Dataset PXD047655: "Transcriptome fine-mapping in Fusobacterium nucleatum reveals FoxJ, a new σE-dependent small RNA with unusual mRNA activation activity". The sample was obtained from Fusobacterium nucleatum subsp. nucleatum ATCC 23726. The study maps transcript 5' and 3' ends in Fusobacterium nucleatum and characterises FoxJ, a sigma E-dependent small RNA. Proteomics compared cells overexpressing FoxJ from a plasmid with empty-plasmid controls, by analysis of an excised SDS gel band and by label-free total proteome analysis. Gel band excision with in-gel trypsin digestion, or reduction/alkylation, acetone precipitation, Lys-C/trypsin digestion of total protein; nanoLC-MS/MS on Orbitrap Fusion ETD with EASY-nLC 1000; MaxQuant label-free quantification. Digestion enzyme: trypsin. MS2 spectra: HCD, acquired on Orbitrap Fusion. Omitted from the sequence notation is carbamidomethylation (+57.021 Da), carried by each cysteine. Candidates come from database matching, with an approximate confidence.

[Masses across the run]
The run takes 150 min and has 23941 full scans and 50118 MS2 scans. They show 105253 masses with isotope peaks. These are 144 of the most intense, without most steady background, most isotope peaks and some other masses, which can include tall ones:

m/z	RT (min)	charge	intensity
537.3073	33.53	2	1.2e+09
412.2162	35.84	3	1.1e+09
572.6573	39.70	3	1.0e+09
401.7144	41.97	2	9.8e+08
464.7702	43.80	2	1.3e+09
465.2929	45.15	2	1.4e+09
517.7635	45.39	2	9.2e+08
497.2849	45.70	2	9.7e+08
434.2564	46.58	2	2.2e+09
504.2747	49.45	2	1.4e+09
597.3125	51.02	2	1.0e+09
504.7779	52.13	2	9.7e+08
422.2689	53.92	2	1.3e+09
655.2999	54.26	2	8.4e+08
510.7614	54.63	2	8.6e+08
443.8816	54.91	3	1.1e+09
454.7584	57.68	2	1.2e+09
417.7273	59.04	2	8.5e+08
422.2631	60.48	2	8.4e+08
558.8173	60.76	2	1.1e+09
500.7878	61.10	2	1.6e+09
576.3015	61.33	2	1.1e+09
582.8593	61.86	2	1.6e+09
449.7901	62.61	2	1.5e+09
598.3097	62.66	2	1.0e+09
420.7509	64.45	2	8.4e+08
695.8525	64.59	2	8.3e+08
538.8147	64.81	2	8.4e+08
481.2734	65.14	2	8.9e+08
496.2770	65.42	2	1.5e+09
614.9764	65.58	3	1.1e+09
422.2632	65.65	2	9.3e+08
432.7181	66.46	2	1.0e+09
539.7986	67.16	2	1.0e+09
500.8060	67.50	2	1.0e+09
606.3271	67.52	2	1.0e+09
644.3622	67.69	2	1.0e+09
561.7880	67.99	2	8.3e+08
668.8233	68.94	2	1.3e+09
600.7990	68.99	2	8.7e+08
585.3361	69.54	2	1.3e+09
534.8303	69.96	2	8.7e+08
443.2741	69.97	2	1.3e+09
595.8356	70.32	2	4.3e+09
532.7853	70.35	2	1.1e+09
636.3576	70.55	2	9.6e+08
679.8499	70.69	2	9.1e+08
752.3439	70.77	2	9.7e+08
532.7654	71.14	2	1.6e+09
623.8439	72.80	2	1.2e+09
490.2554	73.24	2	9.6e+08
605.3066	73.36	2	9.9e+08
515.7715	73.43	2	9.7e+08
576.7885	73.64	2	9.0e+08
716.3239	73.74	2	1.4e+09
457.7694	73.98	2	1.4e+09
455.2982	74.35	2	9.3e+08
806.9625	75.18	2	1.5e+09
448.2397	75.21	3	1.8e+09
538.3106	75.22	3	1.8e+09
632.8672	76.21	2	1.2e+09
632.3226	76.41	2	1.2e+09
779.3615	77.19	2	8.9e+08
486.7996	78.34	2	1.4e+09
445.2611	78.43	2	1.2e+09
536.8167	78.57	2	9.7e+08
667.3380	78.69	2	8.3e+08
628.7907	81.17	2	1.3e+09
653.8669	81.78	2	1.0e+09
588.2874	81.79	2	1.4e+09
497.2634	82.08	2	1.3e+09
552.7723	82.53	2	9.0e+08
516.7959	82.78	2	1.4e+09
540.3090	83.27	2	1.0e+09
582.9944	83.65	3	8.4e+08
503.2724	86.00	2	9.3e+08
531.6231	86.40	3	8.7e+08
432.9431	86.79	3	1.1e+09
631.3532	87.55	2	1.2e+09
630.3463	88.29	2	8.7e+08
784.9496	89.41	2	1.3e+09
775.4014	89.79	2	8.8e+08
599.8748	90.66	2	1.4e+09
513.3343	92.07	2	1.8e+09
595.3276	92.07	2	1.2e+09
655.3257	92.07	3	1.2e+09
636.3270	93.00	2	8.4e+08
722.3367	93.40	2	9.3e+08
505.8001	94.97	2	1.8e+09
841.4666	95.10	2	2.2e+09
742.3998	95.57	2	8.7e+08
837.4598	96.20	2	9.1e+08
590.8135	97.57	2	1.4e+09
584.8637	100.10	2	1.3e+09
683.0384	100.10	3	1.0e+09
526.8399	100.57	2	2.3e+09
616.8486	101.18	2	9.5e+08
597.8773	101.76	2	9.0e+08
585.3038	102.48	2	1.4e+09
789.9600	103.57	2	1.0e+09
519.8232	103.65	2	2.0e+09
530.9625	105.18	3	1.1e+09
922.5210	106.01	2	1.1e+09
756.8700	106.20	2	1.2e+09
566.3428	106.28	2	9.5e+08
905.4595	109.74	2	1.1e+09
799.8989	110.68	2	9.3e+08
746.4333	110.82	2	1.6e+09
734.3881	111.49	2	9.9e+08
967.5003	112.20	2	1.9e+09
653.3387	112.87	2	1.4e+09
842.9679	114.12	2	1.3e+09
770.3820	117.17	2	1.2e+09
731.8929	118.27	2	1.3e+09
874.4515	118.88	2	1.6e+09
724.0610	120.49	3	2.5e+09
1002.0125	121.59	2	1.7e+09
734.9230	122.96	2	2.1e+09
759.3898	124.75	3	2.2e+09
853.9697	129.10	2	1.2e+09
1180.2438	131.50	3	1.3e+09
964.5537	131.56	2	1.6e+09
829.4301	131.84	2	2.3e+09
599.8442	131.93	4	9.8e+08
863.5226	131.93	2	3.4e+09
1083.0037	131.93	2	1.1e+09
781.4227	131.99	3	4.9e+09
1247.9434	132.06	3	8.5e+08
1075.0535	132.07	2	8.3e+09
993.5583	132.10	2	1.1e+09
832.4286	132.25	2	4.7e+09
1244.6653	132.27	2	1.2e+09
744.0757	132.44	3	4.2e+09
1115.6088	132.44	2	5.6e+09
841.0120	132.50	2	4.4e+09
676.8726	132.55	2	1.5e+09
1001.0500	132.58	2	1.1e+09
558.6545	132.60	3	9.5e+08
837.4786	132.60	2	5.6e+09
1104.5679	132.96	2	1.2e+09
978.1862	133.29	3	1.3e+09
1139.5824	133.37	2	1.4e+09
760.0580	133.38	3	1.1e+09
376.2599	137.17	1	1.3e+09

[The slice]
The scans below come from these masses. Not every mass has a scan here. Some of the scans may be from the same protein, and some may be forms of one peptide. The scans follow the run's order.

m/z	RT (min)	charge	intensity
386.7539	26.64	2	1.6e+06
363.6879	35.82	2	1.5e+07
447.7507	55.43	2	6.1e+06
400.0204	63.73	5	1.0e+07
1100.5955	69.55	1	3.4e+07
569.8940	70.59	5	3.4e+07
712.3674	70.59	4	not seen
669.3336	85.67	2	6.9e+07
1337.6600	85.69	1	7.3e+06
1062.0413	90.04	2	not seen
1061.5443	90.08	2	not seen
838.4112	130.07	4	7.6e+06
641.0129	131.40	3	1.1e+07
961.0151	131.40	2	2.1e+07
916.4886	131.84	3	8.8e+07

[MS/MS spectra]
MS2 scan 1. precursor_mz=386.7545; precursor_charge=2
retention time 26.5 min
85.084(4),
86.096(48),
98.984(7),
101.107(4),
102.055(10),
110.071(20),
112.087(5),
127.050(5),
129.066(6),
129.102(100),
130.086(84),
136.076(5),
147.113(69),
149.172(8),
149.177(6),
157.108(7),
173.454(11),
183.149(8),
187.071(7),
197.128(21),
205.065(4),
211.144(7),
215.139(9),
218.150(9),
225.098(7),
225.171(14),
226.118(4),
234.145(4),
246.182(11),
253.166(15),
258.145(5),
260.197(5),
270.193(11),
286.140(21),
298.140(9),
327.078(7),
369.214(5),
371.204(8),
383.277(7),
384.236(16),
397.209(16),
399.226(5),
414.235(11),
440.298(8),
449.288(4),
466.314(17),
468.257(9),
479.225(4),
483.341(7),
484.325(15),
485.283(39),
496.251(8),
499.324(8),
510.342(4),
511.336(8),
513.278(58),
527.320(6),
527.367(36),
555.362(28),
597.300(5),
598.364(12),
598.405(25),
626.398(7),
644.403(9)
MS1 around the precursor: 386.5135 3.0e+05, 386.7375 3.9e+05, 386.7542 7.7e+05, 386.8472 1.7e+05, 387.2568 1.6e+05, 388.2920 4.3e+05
Proposed peptide: RILTAAK [99%]
Peaks accounted for:
147.113  y1
218.150  y2
270.193  b2
383.277  b3
484.325  b4
555.362  b5
626.398  b6
129.102  y1-H2O
130.086  y1-NH3
253.166  b2-NH3
466.314  b4-H2O
527.367  a5
598.405  a6
86.096  immonium L/I
101.107  immonium K
112.087  immonium R-NH3

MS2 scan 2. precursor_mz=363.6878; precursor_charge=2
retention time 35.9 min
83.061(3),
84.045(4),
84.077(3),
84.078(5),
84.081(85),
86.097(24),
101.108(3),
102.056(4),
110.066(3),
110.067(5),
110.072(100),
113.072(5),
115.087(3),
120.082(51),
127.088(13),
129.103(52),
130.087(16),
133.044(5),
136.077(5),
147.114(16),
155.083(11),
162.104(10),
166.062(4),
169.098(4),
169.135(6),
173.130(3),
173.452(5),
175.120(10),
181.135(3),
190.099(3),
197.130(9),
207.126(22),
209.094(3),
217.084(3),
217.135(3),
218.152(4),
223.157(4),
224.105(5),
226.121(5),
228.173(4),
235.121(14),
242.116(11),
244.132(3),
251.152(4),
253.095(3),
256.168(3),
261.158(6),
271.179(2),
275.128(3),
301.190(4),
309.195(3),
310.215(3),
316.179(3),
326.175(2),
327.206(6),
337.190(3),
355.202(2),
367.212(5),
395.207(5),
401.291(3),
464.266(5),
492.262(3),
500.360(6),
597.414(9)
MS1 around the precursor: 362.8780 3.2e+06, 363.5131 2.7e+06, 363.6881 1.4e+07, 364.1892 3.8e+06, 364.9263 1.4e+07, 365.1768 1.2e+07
Proposed peptide: unassigned

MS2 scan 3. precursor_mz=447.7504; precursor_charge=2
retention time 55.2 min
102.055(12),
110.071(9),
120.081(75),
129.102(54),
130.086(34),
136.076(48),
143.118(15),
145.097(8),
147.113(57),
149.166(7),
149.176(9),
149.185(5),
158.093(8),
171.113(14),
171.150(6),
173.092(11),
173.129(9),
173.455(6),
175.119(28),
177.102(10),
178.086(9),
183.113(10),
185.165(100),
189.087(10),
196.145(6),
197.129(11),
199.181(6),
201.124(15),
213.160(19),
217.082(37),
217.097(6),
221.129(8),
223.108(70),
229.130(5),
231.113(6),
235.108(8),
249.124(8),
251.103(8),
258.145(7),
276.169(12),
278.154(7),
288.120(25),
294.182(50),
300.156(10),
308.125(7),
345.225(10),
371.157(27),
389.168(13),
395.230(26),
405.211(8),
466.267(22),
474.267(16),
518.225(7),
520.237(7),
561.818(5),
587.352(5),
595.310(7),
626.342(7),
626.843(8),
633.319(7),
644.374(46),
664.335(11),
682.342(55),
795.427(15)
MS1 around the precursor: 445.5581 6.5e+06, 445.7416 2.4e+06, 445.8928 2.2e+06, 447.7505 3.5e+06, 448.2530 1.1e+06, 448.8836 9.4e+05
Proposed peptide: VLSEATFK [99%]
Peaks accounted for:
147.113  y1
294.182  y2
395.230  y3
466.267  y4
595.310  y5
682.342  y6
795.427  y7
213.160  b2
129.102  y1-H2O
130.086  y1-NH3
276.169  y2-H2O
664.335  y6-H2O
185.165  a2
288.120  int SEA
389.168  int SEAT
102.055  immonium E
120.081  immonium F
Probable co-eluting peptide: SYGIEVAR/2 at m/z 447.74, with y1 175.119, b2 251.103, b3 308.125, y3 345.225, y4 474.267, y5 587.352, y6 644.374

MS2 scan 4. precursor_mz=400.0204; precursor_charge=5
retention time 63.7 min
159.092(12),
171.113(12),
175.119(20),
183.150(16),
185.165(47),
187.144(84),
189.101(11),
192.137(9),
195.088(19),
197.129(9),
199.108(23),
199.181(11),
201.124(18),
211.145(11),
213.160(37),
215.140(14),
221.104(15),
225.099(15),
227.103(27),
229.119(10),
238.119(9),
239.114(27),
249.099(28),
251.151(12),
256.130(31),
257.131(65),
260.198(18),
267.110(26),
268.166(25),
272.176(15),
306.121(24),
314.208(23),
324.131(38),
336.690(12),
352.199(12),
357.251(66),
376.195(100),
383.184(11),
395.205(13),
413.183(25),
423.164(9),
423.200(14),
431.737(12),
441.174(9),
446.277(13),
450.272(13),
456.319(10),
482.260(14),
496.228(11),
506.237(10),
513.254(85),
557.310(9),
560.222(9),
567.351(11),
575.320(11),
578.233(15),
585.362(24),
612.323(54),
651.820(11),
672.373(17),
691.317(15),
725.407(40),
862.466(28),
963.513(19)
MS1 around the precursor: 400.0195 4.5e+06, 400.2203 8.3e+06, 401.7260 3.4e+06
Proposed peptide: LVTPGLIDSHTHLVHGGSR [99%]
Peaks accounted for:
175.119  y1
376.195  y4
513.254  y5
257.131  y5 2+
612.323  y6
725.407  y7
862.466  y8
431.737  y8 2+
963.513  y9
482.260  y9 2+
651.820  y12 2+
213.160  b2
314.208  b3
496.228  y5-NH3
450.272  b5-H2O
185.165  a2
238.119  int TPG-H2O
256.130  int TPG
268.166  int PGL
352.199  int THL
441.174  int DSHT

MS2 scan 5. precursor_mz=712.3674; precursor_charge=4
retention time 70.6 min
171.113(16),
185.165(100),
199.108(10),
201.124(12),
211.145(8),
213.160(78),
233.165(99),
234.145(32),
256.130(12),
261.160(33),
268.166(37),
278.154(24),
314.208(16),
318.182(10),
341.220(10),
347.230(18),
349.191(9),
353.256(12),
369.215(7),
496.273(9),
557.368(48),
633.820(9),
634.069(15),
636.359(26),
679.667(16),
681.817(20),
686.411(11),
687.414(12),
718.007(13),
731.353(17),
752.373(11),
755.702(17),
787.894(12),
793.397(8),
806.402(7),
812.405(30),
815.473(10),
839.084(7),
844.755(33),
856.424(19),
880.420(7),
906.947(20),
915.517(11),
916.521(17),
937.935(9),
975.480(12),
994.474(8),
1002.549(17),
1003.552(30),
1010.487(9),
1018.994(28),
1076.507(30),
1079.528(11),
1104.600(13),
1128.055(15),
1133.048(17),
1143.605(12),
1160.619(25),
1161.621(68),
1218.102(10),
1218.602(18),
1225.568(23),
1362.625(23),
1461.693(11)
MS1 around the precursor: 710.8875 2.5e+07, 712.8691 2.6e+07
Proposed peptide: LVTPGLIDSHTHLVHGGSRENEFAMK at M+1 [99%]
Peaks accounted for:
278.154  y2
349.191  y3
1225.568  y11
1362.625  y12
681.817  y12 2+
1461.693  y13
731.353  y13 2+
787.894  y14 2+
856.424  y15 2+
906.947  y16 2+
975.480  y17 2+
1018.994  y18 2+
679.667  y18 3+
1076.507  y19 2+
718.007  y19 3+
1133.048  y20 2+
755.702  y20 3+
793.397  y21 3+
1218.102  y22 2+
812.405  y22 3+
844.755  y23 3+
633.820  y23 4+
213.160  b2
314.208  b3
1010.487  y18-NH3 2+
185.165  a2
171.113  int GL
199.108  int TP
201.124  int VT
256.130  int TPG
268.166  int PGL
369.215  int TPGL
634.069  y23 4+ isotope
1218.602  y22 2+ isotope

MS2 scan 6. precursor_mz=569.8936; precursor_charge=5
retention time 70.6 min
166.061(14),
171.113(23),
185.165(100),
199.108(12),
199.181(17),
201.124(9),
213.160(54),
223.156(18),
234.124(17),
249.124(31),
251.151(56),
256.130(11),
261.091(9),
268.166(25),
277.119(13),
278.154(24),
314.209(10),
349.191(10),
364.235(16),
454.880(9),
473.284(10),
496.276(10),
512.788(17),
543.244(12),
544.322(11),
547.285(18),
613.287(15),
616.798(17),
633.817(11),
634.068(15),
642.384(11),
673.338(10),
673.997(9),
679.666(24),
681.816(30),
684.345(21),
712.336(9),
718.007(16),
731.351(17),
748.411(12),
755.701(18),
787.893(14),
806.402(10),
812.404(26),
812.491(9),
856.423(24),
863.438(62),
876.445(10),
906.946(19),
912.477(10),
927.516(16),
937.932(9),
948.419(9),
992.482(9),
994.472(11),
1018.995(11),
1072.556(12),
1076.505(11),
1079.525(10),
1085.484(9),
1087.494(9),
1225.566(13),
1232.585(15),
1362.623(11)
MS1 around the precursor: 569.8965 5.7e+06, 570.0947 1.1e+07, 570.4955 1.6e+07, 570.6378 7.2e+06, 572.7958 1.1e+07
Relative to scan 4, the neutral mass is about 849.37 Da heavier. The peaks in common include scan 4's b2 and b3. Moved by the same mass, divided by the ion's charge: scan 4's y4 to 1225.566 (y11 here), y5 to 1362.623 (y12 here), y5 2+ to 681.816 (y12 2+ here), y8 2+ to 856.423 (y15 2+ here), y9 2+ to 906.946 (y16 2+ here).
Proposed peptide: LVTPGLIDSHTHLVHGGSRENEFAMK [99%]
Peaks accounted for:
278.154  y2
349.191  y3
1225.566  y11
613.287  y11 2+
1362.623  y12
681.816  y12 2+
454.880  y12 3+
731.351  y13 2+
787.893  y14 2+
856.423  y15 2+
906.946  y16 2+
1018.995  y18 2+
679.666  y18 3+
1076.505  y19 2+
718.007  y19 3+
755.701  y20 3+
812.404  y22 3+
213.160  b2
314.209  b3
185.165  a2
171.113  int GL
199.108  int TP
201.124  int VT
223.156  int HL-CO
249.124  int EF-CO
251.151  int HL
256.130  int TPG
268.166  int PGL
277.119  int EF
Probable co-eluting peptide: LPDAVIVEGPK/2 at m/z 569.33, with b5 496.276, y6 642.384, y8 812.491, y9 927.516

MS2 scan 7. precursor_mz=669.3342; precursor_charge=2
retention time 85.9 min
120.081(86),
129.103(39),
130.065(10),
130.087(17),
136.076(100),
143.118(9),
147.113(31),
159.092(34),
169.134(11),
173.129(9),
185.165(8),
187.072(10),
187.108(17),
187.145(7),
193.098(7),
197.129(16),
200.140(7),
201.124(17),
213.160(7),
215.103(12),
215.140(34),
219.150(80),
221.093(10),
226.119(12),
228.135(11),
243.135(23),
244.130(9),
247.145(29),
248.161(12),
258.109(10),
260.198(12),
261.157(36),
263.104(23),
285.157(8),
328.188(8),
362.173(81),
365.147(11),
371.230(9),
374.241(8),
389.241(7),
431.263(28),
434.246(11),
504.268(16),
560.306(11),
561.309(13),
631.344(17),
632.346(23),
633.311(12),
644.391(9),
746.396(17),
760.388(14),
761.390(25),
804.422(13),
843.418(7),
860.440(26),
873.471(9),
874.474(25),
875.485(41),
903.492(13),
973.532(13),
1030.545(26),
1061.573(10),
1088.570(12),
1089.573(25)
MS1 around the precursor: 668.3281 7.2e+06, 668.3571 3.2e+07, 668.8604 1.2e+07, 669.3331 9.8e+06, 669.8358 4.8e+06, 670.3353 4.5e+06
Proposed peptide: SGYGLNLEDELK [99%]
Peaks accounted for:
147.113  y1
260.198  y2
389.241  y3
504.268  y4
633.311  y5
746.396  y6
860.440  y7
973.532  y8
1030.545  y9
365.147  b4
129.103  y1-H2O
130.087  y1-NH3
371.230  y3-H2O
843.418  y7-NH3
285.157  int GLN
136.076  immonium Y

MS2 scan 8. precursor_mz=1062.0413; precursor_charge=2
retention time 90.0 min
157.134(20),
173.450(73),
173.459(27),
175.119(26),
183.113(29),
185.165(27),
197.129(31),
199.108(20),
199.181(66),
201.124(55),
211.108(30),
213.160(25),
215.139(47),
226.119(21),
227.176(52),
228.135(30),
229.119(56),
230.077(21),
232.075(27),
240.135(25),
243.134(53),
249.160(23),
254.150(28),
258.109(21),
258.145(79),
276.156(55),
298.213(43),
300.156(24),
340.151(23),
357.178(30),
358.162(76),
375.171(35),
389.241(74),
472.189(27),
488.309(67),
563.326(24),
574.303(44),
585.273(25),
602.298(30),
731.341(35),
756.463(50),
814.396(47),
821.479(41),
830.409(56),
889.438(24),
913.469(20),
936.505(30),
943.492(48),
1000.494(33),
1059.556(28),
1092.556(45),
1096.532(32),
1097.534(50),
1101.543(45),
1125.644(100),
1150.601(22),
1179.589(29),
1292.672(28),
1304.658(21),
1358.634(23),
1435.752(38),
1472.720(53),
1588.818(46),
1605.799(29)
Proposed peptide: KMDNIEVIENN(deam)GYIVIEK at M+1 [90%]
Peaks accounted for:
276.156  y2
389.241  y3
488.309  y4
821.479  y7
936.505  y8
1179.589  y10
1292.672  y11
375.171  b3
602.298  b5
731.341  b6
830.409  b7
943.492  b8
1358.634  b12
258.145  y2-H2O
472.189  b4-NH3
585.273  b5-NH3
574.303  a5
357.178  int NIE

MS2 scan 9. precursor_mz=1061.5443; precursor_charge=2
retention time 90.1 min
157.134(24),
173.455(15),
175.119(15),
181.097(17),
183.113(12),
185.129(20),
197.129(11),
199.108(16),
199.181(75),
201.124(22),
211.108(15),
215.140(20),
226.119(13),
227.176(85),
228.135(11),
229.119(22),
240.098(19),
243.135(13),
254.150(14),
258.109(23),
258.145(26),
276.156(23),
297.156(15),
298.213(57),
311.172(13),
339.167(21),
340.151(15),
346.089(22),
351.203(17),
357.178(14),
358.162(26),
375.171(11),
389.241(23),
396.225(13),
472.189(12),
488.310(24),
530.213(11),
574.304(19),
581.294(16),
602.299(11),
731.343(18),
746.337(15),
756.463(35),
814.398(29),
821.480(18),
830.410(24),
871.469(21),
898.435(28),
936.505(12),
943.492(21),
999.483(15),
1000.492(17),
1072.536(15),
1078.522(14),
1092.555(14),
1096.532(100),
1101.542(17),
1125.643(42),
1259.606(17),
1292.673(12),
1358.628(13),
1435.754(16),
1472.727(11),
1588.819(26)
Proposed peptide: KMDNIEVIENN(deam)GYIVIEK [98%]
Peaks accounted for:
276.156  y2
389.241  y3
488.310  y4
821.480  y7
936.505  y8
1292.673  y11
375.171  b3
602.299  b5
731.343  b6
830.410  b7
943.492  b8
1072.536  b9
1358.628  b12
258.145  y2-H2O
581.294  y10-H2O 2+
472.189  b4-NH3
574.304  a5

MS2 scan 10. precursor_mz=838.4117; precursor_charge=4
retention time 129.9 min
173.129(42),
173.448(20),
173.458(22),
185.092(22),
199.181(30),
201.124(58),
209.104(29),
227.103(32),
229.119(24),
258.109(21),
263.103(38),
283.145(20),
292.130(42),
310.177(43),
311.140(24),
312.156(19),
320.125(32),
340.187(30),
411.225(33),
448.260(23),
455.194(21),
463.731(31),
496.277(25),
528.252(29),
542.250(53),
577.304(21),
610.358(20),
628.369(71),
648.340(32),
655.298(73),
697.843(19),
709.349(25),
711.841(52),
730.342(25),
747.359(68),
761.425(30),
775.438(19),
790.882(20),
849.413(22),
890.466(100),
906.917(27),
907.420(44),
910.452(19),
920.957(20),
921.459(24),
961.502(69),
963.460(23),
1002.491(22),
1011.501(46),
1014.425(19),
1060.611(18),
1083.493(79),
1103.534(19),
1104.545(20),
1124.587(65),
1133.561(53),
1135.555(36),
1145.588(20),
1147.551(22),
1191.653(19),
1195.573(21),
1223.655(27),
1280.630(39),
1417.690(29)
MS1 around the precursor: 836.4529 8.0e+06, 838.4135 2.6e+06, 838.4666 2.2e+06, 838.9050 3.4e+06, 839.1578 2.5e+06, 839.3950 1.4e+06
Proposed peptide: KADITVFDAPSMAYFLYHFGINHTDSVYK [99%]
Peaks accounted for:
310.177  y2
496.277  y4
849.413  y7
963.460  y8
1133.561  y10
1280.630  y11
1417.690  y12
709.349  y12 2+
790.882  y13 2+
920.957  y15 2+
1002.491  y16 2+
1103.534  y18 2+
1195.573  y20 2+
628.369  b6
775.438  b7
890.466  b8
961.502  b9
1145.588  b11
411.225  b4-NH3
610.358  b6-H2O
747.359  b14-NH3 2+
921.459  y15 2+ isotope

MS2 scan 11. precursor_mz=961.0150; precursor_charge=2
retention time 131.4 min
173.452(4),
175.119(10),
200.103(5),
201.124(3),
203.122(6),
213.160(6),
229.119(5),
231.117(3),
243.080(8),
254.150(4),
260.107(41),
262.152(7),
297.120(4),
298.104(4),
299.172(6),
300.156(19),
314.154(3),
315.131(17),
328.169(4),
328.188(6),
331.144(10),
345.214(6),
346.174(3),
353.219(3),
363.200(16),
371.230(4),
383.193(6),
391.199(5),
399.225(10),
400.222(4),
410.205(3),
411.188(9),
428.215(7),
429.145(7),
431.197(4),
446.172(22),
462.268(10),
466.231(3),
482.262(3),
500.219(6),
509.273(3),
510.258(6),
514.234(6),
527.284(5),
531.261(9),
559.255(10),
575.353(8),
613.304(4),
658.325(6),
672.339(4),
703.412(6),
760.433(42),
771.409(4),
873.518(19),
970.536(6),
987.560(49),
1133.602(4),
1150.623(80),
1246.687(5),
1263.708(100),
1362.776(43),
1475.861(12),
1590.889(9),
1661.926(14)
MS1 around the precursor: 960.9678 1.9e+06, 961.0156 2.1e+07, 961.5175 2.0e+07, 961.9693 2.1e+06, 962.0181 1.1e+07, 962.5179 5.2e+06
Proposed peptide: MQADLVLYNIGQLVTSR [99%]
Peaks accounted for:
175.119  y1
262.152  y2
363.200  y3
462.268  y4
575.353  y5
703.412  y6
760.433  y7
873.518  y8
987.560  y9
1150.623  y10
1263.708  y11
1362.776  y12
1475.861  y13
1590.889  y14
1661.926  y15
260.107  b2
331.144  b3
446.172  b4
559.255  b5
658.325  b6
771.409  b7
346.174  y3-NH3
970.536  y9-NH3
1133.602  y10-NH3
1246.687  y11-NH3
243.080  b2-NH3
429.145  b4-NH3
531.261  a5
200.103  int QA
201.124  int VT
213.160  int LV
229.119  int DL
299.172  int IGQ
300.156  int ADL
315.131  int QAD
328.188  int DLV
391.199  int LYN
399.225  int ADLV
428.215  int QADL

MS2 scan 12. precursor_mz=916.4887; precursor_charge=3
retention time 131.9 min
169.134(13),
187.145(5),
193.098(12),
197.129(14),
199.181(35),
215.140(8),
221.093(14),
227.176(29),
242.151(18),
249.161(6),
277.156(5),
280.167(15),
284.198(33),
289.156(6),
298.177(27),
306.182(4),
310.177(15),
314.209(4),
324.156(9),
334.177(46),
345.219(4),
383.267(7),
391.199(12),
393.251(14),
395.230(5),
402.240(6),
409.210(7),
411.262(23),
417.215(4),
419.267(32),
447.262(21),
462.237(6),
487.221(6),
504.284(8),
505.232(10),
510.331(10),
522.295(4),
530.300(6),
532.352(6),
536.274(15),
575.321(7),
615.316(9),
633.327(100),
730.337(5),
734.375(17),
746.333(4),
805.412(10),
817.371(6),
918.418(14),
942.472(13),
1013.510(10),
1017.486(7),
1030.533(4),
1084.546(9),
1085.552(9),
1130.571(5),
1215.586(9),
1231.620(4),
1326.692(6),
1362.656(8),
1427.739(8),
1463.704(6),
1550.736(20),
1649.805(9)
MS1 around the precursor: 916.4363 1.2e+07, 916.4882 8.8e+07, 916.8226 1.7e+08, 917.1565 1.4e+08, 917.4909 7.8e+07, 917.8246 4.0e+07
Proposed peptide: ILGYLQPVTLVSTFMAAHATPPEYK [99%]
Peaks accounted for:
310.177  y2
536.274  y4
633.327  y5
734.375  y6
805.412  y7
942.472  y8
1013.510  y9
1084.546  y10
1215.586  y11
1362.656  y12
1463.704  y13
1550.736  y14
1649.805  y15
1030.533  y19 2+
227.176  b2
284.198  b3
447.262  b4
615.316  y5-H2O
1085.552  y20-H2O 2+
199.181  a2
419.267  a4
169.134  int PV-CO
187.145  int TL-CO
193.098  int GY-CO
197.129  int PV
215.140  int TL
221.093  int GY
242.151  int LQ
249.161  int YL-CO
277.156  int YL
280.167  int PVT-H2O
298.177  int PVT
314.209  int VTL
324.156  int PPE
334.177  int LGY
411.262  int PVTL
462.237  int GYLQ
487.221  int PPEY
510.331  int PVTLV

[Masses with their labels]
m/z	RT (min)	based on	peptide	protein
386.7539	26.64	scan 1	RILTAAK	a variant or close relative of hutI
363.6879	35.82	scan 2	unknown	-
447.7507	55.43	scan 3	VLSEATFK	MORN repeat protein (D5RE84)
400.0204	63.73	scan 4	LVTPGLIDSHTHLVHGGSR	hutI
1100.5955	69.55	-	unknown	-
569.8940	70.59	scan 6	LVTPGLIDSHTHLVHGGSRENEFAMK	hutI
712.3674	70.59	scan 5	LVTPGLIDSHTHLVHGGSRENEFAMK at M+1	hutI
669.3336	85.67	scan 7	SGYGLNLEDELK	hutI
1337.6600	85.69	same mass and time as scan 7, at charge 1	SGYGLNLEDELK	hutI
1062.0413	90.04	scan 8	KMDNIEVIENN(deam)GYIVIEK at M+1	hutI
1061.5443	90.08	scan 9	KMDNIEVIENN(deam)GYIVIEK	hutI
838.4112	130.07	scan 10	KADITVFDAPSMAYFLYHFGINHTDSVYK	hutI
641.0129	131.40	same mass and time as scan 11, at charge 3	MQADLVLYNIGQLVTSR	hutI
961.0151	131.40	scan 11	MQADLVLYNIGQLVTSR	hutI
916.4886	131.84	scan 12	ILGYLQPVTLVSTFMAAHATPPEYK	hutI

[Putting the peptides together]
- Scans 1, 4, 5, 6, 7, 8, 9, 10, 11 and 12: 8 peptides of Imidazolonepropionase (hutI, Q8RFG1) or of its close relatives.